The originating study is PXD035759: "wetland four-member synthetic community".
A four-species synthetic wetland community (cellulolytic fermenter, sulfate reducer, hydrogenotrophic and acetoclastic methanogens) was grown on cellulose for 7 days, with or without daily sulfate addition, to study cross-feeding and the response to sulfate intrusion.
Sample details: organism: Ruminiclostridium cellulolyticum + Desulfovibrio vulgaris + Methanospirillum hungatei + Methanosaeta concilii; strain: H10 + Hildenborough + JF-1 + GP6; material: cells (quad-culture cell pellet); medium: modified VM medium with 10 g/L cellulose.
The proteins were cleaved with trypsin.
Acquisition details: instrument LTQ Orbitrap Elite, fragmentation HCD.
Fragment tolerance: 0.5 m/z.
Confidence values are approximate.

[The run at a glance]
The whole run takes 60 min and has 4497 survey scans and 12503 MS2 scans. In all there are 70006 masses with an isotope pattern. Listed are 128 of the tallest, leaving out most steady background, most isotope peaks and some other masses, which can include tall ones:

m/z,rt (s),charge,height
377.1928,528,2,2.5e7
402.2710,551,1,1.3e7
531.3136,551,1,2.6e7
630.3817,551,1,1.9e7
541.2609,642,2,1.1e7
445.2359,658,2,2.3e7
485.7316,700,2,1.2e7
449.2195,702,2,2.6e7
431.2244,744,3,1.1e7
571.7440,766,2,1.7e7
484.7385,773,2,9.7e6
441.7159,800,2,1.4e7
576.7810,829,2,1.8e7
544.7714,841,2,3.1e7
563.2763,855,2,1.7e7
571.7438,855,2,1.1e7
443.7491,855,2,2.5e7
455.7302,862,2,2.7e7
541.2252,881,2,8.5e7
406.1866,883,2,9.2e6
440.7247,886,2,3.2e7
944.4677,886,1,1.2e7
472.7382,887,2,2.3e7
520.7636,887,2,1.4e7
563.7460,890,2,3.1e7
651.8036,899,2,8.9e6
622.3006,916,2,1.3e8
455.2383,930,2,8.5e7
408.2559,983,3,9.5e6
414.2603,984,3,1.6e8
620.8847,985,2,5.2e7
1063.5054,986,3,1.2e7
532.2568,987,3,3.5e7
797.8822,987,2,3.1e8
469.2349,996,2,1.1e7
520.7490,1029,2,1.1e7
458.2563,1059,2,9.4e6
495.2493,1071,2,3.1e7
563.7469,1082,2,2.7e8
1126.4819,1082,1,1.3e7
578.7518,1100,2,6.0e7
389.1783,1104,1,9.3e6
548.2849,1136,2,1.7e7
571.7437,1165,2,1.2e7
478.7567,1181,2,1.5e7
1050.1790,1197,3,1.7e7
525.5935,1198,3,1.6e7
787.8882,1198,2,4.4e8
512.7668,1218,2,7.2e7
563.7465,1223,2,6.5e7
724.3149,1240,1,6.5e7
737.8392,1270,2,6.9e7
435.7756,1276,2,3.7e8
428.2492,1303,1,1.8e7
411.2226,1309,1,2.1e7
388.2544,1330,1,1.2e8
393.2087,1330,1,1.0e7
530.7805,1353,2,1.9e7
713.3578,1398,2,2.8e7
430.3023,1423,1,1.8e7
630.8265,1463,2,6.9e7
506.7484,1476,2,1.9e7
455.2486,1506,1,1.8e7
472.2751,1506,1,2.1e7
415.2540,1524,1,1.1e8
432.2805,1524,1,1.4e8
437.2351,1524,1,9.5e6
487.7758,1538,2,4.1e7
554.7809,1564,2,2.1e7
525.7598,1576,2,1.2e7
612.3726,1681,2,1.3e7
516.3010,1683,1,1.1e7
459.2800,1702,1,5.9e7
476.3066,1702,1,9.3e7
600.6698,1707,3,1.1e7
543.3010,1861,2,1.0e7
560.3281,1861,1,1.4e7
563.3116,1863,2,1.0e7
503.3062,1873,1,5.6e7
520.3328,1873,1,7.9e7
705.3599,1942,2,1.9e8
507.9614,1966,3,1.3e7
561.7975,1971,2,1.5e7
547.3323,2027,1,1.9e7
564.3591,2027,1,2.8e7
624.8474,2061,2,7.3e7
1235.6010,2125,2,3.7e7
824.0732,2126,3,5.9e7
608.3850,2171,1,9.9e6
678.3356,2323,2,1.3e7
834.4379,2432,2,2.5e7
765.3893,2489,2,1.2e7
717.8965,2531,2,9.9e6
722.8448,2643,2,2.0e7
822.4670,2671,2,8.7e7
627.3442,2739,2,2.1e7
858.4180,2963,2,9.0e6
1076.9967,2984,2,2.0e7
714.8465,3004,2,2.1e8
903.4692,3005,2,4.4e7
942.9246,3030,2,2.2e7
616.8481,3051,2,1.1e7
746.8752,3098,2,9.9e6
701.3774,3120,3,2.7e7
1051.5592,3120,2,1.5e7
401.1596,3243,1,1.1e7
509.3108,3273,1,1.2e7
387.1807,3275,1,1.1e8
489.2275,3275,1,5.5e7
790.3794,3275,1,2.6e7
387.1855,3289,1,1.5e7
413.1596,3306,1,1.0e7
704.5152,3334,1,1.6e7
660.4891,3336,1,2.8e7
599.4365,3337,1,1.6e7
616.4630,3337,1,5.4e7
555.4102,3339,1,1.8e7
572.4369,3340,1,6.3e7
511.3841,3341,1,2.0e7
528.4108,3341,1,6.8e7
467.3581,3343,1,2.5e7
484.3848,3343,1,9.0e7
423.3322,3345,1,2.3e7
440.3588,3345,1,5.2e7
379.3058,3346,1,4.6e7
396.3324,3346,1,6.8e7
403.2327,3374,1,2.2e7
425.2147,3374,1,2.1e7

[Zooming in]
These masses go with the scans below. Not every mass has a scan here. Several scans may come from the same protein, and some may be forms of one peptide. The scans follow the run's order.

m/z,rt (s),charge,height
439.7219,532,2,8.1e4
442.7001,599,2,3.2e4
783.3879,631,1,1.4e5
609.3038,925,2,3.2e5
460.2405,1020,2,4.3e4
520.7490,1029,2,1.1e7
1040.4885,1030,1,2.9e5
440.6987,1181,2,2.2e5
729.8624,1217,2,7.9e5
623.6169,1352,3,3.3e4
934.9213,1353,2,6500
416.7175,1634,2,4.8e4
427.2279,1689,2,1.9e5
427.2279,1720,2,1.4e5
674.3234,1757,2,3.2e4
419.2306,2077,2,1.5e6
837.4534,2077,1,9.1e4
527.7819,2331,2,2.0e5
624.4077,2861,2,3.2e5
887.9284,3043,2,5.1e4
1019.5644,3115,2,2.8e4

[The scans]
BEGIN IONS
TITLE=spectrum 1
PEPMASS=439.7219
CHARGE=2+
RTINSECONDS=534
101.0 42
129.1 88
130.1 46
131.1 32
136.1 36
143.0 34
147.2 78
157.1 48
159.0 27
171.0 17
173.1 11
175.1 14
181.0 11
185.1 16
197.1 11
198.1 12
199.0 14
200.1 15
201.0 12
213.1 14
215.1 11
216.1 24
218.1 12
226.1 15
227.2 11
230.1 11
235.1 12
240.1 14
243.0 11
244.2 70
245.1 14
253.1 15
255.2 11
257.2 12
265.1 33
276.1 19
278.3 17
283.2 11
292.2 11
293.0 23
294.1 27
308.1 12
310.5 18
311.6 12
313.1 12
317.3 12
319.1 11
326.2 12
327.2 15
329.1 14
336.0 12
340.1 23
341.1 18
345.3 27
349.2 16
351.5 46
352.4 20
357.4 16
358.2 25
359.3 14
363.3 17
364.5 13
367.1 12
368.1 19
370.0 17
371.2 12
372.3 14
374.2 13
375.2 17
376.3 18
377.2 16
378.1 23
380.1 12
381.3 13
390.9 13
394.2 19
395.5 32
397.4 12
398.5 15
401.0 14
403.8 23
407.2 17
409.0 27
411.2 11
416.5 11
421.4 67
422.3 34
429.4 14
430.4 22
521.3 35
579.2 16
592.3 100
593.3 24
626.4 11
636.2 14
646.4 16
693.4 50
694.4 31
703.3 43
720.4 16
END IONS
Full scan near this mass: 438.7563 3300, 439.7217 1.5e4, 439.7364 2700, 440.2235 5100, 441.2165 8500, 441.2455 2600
Suggested sequence: ASQAYNPK - very strong
Fragment matches: 129.1 [y1-H2O] | 136.1 [Y immonium] | 147.2 [y1] | 159.0 [b2] | 244.2 [y2] | 358.2 [y3 or b4] | 521.3 [y4] | 592.3 [y5] | 593.3 [y5 isotope] | 720.4 [y6]

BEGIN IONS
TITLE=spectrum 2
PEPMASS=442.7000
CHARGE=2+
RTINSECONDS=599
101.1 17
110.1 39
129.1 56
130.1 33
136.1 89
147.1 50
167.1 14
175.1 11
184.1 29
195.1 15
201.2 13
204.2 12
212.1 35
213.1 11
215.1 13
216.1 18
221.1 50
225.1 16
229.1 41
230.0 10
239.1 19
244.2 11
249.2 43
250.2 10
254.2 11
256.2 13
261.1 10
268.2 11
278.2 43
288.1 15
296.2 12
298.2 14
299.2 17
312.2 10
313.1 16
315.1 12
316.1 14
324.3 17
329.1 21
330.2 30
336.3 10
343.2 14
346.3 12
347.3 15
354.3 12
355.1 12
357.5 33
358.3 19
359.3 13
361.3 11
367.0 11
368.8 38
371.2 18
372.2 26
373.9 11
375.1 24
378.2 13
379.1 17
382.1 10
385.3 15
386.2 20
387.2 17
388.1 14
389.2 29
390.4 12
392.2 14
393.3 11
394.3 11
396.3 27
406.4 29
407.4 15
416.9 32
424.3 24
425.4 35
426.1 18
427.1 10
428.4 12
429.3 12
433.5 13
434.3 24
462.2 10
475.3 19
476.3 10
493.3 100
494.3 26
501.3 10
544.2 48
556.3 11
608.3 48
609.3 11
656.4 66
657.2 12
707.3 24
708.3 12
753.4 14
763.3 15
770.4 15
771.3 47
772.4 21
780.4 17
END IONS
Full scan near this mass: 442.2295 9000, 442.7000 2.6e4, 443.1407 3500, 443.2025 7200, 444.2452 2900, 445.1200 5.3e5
Suggested sequence: NNYSQMK - very strong
Fragment matches: 129.1 [y1-H2O] | 136.1 [Y immonium] | 147.1 [y1] | 201.2 [a2] | 212.1 [b2-NH3] | 229.1 [b2] | 278.2 [y2] | 375.1 [b3-NH3] | 389.2 [y3-NH3] | 392.2 [b3] | 462.2 [b4-NH3] | 493.3 [y4] | 494.3 [y4 isotope] | 656.4 [y5] | 657.2 [y5 isotope] | 753.4 [y6-NH3] | 770.4 [y6]

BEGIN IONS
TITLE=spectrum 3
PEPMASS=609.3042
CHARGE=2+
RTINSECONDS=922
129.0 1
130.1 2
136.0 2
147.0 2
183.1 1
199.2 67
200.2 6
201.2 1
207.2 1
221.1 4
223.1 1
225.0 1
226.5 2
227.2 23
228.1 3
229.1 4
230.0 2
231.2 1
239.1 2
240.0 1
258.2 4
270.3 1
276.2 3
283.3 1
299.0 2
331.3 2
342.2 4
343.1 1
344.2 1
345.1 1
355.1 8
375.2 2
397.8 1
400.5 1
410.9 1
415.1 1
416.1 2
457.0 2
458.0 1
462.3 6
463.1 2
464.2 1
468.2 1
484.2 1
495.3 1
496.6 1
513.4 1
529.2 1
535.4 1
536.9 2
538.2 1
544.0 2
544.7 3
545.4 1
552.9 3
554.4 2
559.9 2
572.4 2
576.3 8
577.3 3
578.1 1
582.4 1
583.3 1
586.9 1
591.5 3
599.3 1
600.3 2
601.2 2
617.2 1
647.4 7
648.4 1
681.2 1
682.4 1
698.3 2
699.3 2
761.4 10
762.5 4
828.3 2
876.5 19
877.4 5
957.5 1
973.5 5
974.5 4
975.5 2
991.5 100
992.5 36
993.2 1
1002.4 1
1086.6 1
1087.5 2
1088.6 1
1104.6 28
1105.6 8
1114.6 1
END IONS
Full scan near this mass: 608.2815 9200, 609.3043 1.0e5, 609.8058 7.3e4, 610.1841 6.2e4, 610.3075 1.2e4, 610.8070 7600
Suggested sequence: ILDDNANSVEK - very strong
Fragment matches: 147.0 [y1] | 199.2 [a2] | 227.2 [b2] | 258.2 [y2-H2O] | 276.2 [y2] | 342.2 [b3] | 375.2 [y3] | 462.3 [y4] | 463.1 [y4 isotope] | 552.9 [y10++] | 554.4 [b5-NH3] | 576.3 [y5] | 577.3 [y5 isotope] | 600.3 [prec-H2O++] | 647.4 [y6] | 648.4 [y6 isotope] | 761.4 [y7] | 762.5 [y7 isotope] | 876.5 [y8] | 877.4 [y8 isotope] | 973.5 [y9-H2O] | 991.5 [y9] | 992.5 [y9 isotope] | 1104.6 [y10] | 1105.6 [y10 isotope]

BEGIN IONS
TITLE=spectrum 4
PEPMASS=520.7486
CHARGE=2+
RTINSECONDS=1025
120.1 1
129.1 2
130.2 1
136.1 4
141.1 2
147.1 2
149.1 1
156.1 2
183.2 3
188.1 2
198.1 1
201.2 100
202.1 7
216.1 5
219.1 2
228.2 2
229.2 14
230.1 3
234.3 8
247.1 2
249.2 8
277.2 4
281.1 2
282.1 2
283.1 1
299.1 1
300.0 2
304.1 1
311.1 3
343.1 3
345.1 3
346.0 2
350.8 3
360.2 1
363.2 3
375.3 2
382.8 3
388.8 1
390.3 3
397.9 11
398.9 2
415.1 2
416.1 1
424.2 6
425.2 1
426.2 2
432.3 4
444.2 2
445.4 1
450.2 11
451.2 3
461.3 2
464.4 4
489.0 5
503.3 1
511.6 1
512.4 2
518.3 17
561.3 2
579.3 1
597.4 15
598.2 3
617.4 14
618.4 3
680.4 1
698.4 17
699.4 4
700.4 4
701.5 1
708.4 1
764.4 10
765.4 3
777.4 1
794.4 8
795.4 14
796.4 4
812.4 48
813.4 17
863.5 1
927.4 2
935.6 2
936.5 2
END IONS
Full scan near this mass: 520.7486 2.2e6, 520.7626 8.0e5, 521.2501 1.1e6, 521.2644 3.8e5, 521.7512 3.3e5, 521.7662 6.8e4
Suggested sequence: DINTFSESK - very strong
Fragment matches: 201.2 [a2] | 216.1 [y2-H2O] | 229.2 [b2] | 234.3 [y2] | 343.1 [b3] | 345.1 [y3-H2O] | 363.2 [y3] | 397.9 [y7-H2O++] | 432.3 [y4-H2O] | 450.2 [y4] | 451.2 [y4 isotope] | 597.4 [y5] | 598.2 [y5 isotope] | 698.4 [y6] | 699.4 [y6 isotope] | 794.4 [y7-H2O] | 795.4 [y7-NH3] | 796.4 [y7-NH3 isotope] | 812.4 [y7] | 813.4 [y7 isotope]

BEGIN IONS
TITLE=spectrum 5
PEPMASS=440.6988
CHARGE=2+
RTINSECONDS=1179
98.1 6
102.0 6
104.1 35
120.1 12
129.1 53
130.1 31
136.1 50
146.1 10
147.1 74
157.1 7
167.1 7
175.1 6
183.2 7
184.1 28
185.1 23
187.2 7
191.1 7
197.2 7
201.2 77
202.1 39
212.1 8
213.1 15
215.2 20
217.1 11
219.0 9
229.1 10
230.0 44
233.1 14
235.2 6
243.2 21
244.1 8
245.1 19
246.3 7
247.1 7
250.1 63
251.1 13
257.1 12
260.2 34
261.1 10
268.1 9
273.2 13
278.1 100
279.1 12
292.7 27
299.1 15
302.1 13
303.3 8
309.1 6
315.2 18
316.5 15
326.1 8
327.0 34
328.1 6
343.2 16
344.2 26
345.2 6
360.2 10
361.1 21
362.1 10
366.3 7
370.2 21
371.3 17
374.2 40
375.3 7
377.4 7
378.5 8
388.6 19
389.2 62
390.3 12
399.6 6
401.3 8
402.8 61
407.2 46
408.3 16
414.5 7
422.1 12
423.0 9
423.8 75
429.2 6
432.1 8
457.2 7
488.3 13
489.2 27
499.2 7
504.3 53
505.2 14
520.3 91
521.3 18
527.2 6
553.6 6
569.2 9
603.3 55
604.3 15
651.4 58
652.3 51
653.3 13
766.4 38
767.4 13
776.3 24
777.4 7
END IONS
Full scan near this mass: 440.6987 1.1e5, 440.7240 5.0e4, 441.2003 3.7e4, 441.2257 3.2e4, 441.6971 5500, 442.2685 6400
Suggested sequence: NDMLEMK - very strong
Fragment matches: 104.1 [M immonium] | 129.1 [y1-H2O] | 147.1 [y1] | 212.1 [b2-H2O] | 213.1 [b2-NH3] | 230.0 [b2] | 260.2 [y2-H2O] | 278.1 [y2] | 343.2 [b3-H2O] | 344.2 [b3-NH3] | 361.1 [b3] | 407.2 [y3] | 408.3 [y3 isotope] | 457.2 [b4-NH3] | 520.3 [y4] | 521.3 [y4 isotope] | 603.3 [b5] | 604.3 [b5 isotope] | 651.4 [y5] | 766.4 [y6] | 767.4 [y6 isotope]

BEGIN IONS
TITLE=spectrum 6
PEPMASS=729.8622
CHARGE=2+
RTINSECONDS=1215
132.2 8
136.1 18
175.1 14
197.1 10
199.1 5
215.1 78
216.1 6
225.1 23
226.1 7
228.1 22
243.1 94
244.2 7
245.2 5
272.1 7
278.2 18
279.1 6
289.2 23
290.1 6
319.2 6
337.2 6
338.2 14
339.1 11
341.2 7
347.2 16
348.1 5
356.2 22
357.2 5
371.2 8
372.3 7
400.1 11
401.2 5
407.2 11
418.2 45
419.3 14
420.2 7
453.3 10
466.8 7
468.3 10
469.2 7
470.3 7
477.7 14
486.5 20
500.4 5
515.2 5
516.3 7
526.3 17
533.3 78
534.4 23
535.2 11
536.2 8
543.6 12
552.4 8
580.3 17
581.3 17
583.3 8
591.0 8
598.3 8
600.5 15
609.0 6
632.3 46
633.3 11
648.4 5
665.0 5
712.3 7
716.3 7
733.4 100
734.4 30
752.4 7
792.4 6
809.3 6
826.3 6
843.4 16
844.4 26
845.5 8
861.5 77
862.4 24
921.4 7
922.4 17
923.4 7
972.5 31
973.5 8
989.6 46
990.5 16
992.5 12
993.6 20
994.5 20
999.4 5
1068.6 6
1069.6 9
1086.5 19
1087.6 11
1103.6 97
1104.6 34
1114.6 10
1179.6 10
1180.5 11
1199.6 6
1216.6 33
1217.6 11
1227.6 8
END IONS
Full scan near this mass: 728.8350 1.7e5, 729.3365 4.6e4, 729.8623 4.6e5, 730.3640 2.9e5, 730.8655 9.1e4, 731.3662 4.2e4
Suggested sequence: ELLNQQTVDENR - very strong
Fragment matches: 175.1 [y1] | 215.1 [a2] | 225.1 [b2-H2O] | 243.1 [b2] | 272.1 [y2-NH3] | 289.2 [y2] | 338.2 [b3-H2O] | 356.2 [b3] | 357.2 [b3 isotope] | 418.2 [y3] | 419.3 [y3 isotope] | 453.3 [b4-NH3] | 470.3 [b4] | 515.2 [y4-H2O] | 516.3 [y4-NH3] | 533.3 [y4] | 534.4 [y4 isotope] | 552.4 [y9++] | 580.3 [b5-H2O] | 581.3 [b5-NH3] | 598.3 [b5] | 609.0 [y10++] | 632.3 [y5] | 633.3 [y5 isotope] | 716.3 [y6-NH3] | 733.4 [y6] | 734.4 [y6 isotope] | 843.4 [y7-H2O] | 844.4 [y7-NH3] | 845.5 [y7-NH3 isotope] | 861.5 [y7] | 862.4 [y7 isotope] | 972.5 [y8-NH3] | 973.5 [y8-NH3 isotope] | 989.6 [y8] | 990.5 [y8 isotope] | 1086.5 [y9-NH3] | 1087.6 [y9-NH3 isotope] | 1103.6 [y9] | 1104.6 [y9 isotope] | 1199.6 [y10-NH3] | 1216.6 [y10] | 1217.6 [y10 isotope]

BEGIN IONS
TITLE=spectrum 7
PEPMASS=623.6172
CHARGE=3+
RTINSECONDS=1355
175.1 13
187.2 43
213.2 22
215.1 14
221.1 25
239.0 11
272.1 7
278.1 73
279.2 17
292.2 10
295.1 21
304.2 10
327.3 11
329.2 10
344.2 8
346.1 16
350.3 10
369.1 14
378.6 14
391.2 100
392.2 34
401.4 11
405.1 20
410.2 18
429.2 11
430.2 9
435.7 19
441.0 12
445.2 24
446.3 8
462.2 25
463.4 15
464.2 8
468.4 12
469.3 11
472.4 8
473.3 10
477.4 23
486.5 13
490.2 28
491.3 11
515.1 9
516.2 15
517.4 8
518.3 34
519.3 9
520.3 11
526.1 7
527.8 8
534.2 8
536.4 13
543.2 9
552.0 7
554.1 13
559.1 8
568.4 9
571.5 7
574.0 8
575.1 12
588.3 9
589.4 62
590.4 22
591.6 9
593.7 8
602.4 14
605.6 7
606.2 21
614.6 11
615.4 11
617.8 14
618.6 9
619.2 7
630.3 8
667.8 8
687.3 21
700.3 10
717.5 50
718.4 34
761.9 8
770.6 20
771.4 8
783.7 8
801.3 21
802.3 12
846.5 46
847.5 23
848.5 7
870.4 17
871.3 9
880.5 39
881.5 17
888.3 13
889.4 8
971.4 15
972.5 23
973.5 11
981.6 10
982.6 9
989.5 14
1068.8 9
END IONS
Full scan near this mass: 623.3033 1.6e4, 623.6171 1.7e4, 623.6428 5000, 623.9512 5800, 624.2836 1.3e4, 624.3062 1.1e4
Suggested sequence: RDEDNGNSTYQALTER - very strong
Fragment matches: 175.1 [y1] | 272.1 [b2] | 304.2 [y2] | 344.2 [b6++] | 516.2 [b4] | 518.3 [y4] | 519.3 [y4 isotope] | 571.5 [y5-H2O] | 589.4 [y5] | 590.4 [y5 isotope] | 630.3 [b5] | 687.3 [b6] | 717.5 [y6] | 783.7 [b14++] | 801.3 [b7] | 802.3 [b7 isotope] | 880.5 [y7] | 881.5 [y7 isotope] | 888.3 [b8] | 889.4 [b8 isotope] | 971.4 [b9-H2O] | 981.6 [y8]

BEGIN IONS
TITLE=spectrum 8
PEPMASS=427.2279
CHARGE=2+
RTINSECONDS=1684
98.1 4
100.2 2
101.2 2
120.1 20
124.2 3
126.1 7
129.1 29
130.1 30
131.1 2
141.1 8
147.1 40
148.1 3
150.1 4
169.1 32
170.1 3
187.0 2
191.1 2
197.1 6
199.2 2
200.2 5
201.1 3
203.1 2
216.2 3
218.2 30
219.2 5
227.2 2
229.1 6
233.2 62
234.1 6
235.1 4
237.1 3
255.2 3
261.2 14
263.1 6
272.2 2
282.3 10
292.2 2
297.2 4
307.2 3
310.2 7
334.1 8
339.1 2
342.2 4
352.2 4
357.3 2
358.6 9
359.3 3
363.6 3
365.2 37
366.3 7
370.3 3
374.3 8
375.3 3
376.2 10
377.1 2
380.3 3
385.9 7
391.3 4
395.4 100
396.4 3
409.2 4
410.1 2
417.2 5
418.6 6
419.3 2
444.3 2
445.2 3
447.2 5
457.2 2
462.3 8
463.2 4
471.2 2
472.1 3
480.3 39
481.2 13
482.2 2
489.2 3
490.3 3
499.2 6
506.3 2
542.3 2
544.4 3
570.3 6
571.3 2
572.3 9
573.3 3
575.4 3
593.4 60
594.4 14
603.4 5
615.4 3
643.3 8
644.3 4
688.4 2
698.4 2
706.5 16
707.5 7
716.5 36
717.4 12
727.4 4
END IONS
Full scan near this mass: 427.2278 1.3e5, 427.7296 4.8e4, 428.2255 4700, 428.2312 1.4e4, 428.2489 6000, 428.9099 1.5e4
Suggested sequence: M(ox)LIDFAK - very strong
Fragment matches: 129.1 [y1-H2O] | 130.1 [y1-NH3] | 147.1 [y1] | 200.2 [y2-H2O] | 218.2 [y2] | 233.2 [a2] | 261.2 [b2] | 365.2 [y3] | 366.3 [y3 isotope] | 374.3 [b3] | 462.3 [y4-H2O] | 471.2 [b4-H2O] | 480.3 [y4] | 481.2 [y4 isotope] | 489.2 [b4] | 575.4 [y5-H2O] | 593.4 [y5] | 594.4 [y5 isotope] | 688.4 [y6-H2O] | 706.5 [y6]

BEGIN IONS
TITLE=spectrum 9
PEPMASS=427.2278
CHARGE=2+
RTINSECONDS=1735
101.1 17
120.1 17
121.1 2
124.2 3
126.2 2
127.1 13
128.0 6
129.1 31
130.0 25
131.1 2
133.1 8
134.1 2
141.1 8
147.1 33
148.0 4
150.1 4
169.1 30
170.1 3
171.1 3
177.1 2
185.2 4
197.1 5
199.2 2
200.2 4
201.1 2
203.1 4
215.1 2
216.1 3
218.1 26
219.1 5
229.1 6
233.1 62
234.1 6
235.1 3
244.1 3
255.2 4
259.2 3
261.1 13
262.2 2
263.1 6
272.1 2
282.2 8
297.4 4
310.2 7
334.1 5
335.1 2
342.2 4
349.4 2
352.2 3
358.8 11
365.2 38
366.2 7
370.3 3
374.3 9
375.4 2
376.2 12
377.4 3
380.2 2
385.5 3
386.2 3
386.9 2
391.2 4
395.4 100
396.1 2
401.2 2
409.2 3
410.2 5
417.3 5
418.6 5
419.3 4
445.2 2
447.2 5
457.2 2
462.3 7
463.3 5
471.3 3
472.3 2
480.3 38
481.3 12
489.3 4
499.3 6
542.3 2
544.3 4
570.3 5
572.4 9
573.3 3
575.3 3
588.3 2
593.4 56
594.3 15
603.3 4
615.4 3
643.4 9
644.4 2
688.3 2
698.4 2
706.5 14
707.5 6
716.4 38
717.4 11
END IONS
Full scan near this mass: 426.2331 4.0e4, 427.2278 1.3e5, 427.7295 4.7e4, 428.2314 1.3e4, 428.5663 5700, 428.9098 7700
The same precursor as scan 8. Recurring here: that scan's b3, b4, y1, y2, y3, y4, y5 and y6.
Suggested sequence: M(ox)LIDFAK - very strong
Fragment matches: 120.1 [F immonium] | 129.1 [y1-H2O] | 147.1 [y1] | 200.2 [y2-H2O] | 218.1 [y2] | 233.1 [a2] | 261.1 [b2] | 365.2 [y3] | 366.2 [y3 isotope] | 374.3 [b3] | 375.4 [b3 isotope] | 471.3 [b4-H2O] | 480.3 [y4] | 481.3 [y4 isotope] | 489.3 [b4] | 575.3 [y5-H2O] | 593.4 [y5] | 594.3 [y5 isotope] | 706.5 [y6]

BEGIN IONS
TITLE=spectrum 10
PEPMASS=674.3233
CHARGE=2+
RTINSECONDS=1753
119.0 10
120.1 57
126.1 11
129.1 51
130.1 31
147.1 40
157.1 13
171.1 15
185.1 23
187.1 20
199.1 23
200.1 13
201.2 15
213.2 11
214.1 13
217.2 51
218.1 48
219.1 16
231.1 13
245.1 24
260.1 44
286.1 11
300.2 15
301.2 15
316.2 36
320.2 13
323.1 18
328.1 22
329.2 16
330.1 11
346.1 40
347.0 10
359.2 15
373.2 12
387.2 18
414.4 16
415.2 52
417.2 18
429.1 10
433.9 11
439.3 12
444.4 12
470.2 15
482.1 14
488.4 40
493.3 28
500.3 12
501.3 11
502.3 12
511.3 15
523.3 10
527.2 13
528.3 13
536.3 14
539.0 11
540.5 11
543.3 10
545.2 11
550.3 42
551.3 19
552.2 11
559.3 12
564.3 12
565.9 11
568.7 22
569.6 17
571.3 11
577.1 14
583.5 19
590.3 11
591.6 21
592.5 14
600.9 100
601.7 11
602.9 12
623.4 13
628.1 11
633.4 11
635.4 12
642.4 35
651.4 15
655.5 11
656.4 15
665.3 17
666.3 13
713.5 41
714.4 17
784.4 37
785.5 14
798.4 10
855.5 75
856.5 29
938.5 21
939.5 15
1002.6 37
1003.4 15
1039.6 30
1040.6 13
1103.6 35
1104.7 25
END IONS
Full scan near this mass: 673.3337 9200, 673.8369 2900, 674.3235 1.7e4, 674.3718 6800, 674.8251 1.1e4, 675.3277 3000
Suggested sequence: FPTM(ox)AAYGFQAK - very strong
Fragment matches: 129.1 [y1-H2O] | 147.1 [y1] | 201.2 [y2-NH3] | 217.2 [a2] | 245.1 [b2] | 328.1 [b3-H2O or y3-H2O] | 346.1 [y3 or b3] | 493.3 [b4 or y4] | 536.3 [a5] | 550.3 [y5] | 551.3 [y5 isotope] | 564.3 [b5] | 600.9 [y11++] | 635.4 [b6] | 665.3 [prec-H2O++] | 713.5 [y6] | 714.4 [y6 isotope] | 784.4 [y7] | 785.5 [y7 isotope] | 798.4 [b7] | 855.5 [y8] | 856.5 [y8 isotope] | 1002.6 [y9] | 1003.4 [y9 isotope] | 1103.6 [y10] | 1104.7 [y10 isotope]

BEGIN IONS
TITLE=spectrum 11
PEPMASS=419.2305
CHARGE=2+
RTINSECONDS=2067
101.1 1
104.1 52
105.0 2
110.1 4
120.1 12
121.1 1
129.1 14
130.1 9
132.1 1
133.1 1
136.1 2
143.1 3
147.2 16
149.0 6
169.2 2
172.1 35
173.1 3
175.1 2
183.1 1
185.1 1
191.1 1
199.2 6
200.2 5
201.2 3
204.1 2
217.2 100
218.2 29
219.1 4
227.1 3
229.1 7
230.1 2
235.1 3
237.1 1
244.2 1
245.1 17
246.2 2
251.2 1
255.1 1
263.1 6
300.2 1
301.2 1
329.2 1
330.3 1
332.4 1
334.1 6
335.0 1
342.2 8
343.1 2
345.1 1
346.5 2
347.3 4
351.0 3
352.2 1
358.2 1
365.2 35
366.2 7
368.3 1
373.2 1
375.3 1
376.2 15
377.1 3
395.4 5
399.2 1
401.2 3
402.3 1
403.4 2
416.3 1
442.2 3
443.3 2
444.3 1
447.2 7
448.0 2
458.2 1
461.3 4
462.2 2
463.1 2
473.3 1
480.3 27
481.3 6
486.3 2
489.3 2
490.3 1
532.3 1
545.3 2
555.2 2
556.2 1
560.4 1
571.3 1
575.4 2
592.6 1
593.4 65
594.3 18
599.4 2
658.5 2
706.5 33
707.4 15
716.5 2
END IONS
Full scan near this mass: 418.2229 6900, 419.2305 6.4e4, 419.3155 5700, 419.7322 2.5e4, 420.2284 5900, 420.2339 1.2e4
Relative to scan 9, the neutral mass is about 15.99 Da lighter. The peaks in common include scan 9's y1, y2, y3, y4, y5 and y6. Moved by the same mass: that scan's b2 to 245.1.
Suggested sequence: MLIDFAK - very strong
Fragment matches: 120.1 [F immonium] | 129.1 [y1-H2O] | 147.2 [y1] | 217.2 [a2] | 218.2 [y2] | 227.1 [b2-H2O] | 245.1 [b2] | 347.3 [y3-H2O] | 365.2 [y3] | 366.2 [y3 isotope] | 480.3 [y4] | 481.3 [y4 isotope] | 575.4 [y5-H2O] | 593.4 [y5] | 594.3 [y5 isotope] | 706.5 [y6] | 707.4 [y6 isotope]

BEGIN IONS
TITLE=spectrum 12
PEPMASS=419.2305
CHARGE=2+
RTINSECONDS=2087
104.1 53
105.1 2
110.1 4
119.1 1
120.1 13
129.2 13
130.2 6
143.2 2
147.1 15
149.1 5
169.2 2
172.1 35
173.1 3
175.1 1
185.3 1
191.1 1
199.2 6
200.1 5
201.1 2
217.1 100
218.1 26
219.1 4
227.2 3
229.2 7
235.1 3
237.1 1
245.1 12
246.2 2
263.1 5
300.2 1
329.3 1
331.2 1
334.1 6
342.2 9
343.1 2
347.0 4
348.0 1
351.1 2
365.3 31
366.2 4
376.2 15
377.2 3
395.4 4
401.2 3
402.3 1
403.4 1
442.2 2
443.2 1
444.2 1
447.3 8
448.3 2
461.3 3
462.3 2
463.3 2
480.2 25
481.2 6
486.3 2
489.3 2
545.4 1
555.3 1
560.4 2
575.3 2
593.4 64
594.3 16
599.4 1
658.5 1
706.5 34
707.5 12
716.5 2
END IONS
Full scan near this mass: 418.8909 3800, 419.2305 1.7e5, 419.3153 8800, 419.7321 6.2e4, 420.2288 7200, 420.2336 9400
Same precursor as scan 11 and at about the same time. Shared peaks include scan 11's b2, y1, y2, y3, y4, y5 and y6.
Suggested sequence: MLIDFAK - very strong
Fragment matches: 120.1 [F immonium] | 129.2 [y1-H2O] | 147.1 [y1] | 217.1 [a2] | 218.1 [y2] | 227.2 [b2-H2O] | 245.1 [b2] | 365.3 [y3] | 366.2 [y3 isotope] | 480.2 [y4] | 481.2 [y4 isotope] | 593.4 [y5] | 594.3 [y5 isotope] | 706.5 [y6] | 707.5 [y6 isotope]

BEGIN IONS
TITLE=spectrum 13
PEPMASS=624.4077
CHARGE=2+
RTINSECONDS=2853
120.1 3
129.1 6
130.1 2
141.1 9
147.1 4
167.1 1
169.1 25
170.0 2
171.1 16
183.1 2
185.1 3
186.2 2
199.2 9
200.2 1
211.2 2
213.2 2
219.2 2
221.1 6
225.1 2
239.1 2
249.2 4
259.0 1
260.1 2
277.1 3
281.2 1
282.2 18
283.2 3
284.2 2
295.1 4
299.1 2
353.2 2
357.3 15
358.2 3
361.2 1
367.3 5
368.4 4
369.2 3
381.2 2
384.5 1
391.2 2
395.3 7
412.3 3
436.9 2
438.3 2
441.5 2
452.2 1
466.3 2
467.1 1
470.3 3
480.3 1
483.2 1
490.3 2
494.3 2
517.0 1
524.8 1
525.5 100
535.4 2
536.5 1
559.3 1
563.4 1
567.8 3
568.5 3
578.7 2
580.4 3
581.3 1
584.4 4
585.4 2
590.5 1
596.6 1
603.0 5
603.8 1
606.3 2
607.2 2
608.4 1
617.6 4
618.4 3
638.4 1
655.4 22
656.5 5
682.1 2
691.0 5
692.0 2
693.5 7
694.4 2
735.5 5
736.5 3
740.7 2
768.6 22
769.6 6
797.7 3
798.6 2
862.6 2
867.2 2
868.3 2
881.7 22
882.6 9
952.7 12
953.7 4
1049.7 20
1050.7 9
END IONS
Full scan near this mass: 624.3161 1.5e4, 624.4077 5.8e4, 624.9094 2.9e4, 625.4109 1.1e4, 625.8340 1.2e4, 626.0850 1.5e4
Suggested sequence: VVPALIANIPIK - very strong
Fragment matches: 129.1 [y1-H2O] | 147.1 [y1] | 171.1 [a2] | 199.2 [b2] | 357.3 [y3] | 358.2 [y3 isotope] | 367.3 [b4] | 470.3 [y4] | 525.5 [y10++] | 584.4 [y5] | 585.4 [y5 isotope] | 655.4 [y6] | 656.5 [y6 isotope] | 768.6 [y7] | 769.6 [y7 isotope] | 881.7 [y8] | 882.6 [y8 isotope] | 952.7 [y9] | 953.7 [y9 isotope] | 1049.7 [y10] | 1050.7 [y10 isotope]

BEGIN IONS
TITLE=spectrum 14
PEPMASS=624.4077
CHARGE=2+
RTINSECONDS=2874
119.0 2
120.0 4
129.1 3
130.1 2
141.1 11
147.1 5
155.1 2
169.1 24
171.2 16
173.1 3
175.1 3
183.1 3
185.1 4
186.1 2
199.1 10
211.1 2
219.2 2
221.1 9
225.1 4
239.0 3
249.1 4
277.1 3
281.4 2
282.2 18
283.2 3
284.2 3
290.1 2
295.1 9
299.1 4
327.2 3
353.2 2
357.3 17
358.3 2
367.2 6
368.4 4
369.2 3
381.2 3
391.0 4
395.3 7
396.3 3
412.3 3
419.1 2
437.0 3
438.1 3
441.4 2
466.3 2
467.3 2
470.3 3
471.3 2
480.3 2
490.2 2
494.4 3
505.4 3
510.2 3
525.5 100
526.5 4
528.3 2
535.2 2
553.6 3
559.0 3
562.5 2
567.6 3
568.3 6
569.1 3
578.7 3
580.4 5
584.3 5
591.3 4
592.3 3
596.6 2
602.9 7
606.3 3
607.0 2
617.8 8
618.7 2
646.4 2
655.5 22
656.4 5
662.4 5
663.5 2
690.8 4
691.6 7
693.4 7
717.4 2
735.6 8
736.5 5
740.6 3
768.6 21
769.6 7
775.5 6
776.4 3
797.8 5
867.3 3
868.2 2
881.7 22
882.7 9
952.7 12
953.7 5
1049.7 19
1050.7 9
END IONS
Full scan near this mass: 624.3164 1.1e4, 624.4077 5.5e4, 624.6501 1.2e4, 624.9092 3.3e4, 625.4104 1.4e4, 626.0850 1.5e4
The same precursor as scan 13 and at about the same time. The peaks in common include scan 13's y3, y4, y6, y7, y8, y9, y10 and y10++.
Suggested sequence: VVPALIANIPIK - very strong
Fragment matches: 129.1 [y1-H2O] | 147.1 [y1] | 171.2 [a2] | 199.1 [b2] | 357.3 [y3] | 358.3 [y3 isotope] | 367.2 [b4] | 470.3 [y4] | 480.3 [b5] | 525.5 [y10++] | 655.5 [y6] | 656.4 [y6 isotope] | 768.6 [y7] | 769.6 [y7 isotope] | 881.7 [y8] | 882.7 [y8 isotope] | 952.7 [y9] | 953.7 [y9 isotope] | 1049.7 [y10] | 1050.7 [y10 isotope]

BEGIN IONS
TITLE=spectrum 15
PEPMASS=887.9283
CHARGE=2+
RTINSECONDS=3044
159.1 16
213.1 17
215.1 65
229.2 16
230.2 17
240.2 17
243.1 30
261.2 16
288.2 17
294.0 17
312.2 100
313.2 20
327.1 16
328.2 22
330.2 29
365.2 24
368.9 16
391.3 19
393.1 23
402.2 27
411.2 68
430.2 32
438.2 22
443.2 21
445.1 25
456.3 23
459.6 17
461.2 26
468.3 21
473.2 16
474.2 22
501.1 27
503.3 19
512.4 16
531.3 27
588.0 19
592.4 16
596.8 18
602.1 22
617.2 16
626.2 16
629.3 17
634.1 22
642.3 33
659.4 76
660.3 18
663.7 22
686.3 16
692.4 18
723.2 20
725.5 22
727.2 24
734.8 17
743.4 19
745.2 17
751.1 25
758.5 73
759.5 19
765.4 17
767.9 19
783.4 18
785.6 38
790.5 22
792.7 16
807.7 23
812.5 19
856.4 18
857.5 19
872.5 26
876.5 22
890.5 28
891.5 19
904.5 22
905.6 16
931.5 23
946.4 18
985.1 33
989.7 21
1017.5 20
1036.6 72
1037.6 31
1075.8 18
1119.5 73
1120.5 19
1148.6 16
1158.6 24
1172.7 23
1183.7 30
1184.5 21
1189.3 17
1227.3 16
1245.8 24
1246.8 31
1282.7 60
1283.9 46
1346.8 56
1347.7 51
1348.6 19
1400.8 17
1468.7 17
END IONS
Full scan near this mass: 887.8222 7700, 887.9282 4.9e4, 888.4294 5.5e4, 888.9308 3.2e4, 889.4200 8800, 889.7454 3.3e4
Suggested sequence: ELSVYM(ox)FMVQENLR - strong; alternatively ELSVYMFM(ox)VQENLR - very weak
Fragment matches, taking the likeliest candidate: 215.1 [a2] | 243.1 [b2] | 288.2 [y2] | 312.2 [b3-H2O] | 330.2 [b3] | 402.2 [y3] | 411.2 [b4-H2O] | 531.3 [y4] | 592.4 [b5] | 659.4 [y5] | 660.3 [y5 isotope] | 758.5 [y6] | 759.5 [y6 isotope] | 872.5 [y7-NH3] | 1017.5 [b8] | 1036.6 [y8] | 1037.6 [y8 isotope] | 1183.7 [y9] | 1184.5 [y9 isotope] | 1346.8 [y10] | 1347.7 [y10 isotope]

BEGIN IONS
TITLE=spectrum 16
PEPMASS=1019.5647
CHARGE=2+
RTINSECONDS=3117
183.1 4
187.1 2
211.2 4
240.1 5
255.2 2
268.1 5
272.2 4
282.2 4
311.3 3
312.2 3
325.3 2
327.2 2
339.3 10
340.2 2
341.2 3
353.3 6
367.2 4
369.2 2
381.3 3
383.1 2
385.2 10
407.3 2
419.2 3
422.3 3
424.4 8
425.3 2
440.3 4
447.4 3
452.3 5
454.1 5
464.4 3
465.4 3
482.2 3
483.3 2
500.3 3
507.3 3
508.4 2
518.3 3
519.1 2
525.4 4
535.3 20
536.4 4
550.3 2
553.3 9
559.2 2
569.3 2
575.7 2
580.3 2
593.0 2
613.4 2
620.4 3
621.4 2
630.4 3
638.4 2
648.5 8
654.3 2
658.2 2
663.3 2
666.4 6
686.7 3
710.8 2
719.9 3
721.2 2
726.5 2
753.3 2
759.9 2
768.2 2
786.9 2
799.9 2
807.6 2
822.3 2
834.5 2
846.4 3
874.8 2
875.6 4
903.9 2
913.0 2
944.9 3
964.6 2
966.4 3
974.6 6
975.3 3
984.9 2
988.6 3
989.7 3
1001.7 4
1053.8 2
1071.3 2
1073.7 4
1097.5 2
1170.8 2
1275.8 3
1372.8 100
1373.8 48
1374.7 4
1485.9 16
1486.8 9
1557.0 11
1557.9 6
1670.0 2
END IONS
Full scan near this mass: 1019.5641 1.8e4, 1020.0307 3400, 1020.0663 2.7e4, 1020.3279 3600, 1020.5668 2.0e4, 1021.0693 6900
Suggested sequence: TLGPIAIPSDVVFVEDIPR - very strong
Fragment matches: 187.1 [a2] | 341.2 [a4] | 367.2 [y3-H2O] | 369.2 [b4] | 385.2 [y3] | 464.4 [b5-H2O] | 500.3 [y4] | 525.4 [a6] | 535.3 [b6-H2O] | 553.3 [b6] | 648.5 [b7-H2O] | 666.4 [b7] | 974.6 [y8] | 1073.7 [y9] | 1372.8 [y12] | 1373.8 [y12 isotope] | 1485.9 [y13] | 1486.8 [y13 isotope] | 1557.0 [y14] | 1557.9 [y14 isotope] | 1670.0 [y15]

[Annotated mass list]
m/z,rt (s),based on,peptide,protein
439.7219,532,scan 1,ASQAYNPK,Uncharacterized protein (B8I7N6)
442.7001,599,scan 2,NNYSQMK,Uncharacterized protein (B8I7N6)
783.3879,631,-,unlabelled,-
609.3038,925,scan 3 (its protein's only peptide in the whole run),ILDDNANSVEK,DUF948 domain-containing protein (B8I193) (rests on one peptide)
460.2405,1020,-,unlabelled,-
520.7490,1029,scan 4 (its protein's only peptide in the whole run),DINTFSESK,Peptidase M23 (B8I589) (rests on one peptide)
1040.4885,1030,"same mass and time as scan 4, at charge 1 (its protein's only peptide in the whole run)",DINTFSESK,Peptidase M23 (B8I589) (rests on one peptide)
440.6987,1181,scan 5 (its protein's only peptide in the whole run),NDMLEMK,Uncharacterized protein (B8I126) (rests on one peptide)
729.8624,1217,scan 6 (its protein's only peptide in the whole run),ELLNQQTVDENR,YicC domain protein (B8I300) (rests on one peptide)
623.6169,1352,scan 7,RDEDNGNSTYQALTER,Oligopeptidase F (B8I285)
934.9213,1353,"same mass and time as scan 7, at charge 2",RDEDNGNSTYQALTER,Oligopeptidase F (B8I285)
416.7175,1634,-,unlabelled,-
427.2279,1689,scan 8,M(ox)LIDFAK,minE
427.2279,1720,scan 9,M(ox)LIDFAK,minE
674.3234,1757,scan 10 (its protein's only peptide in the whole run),FPTM(ox)AAYGFQAK,Citrate synthase (B8I6Q7) (rests on one peptide)
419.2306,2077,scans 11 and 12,MLIDFAK,minE
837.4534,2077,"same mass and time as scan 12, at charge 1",MLIDFAK,minE
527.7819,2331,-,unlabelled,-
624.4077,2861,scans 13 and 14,VVPALIANIPIK,minE
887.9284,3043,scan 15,ELSVYM(ox)FMVQENLR (site uncertain),Oligopeptidase F (B8I285)
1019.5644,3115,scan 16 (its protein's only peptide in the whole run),TLGPIAIPSDVVFVEDIPR,acsA (rests on one peptide)

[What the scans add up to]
- Scans 1 and 2: 2 peptides of Uncharacterized protein (Ccel_2813, B8I7N6). These scans cover residues 47-54 and 127-133 of its 170 residues.
- Scans 7 and 15: 2 peptides of Oligopeptidase F (Ccel_3460, B8I285). These scans cover residues 84-99 and 135-148 of its 601 residues.
- Scans 8, 9, 11, 12, 13 and 14: 2 peptides of Cell division topological specificity factor (minE, B8I6C0). These scans cover residues 1-7 and 76-87 of its 94 residues.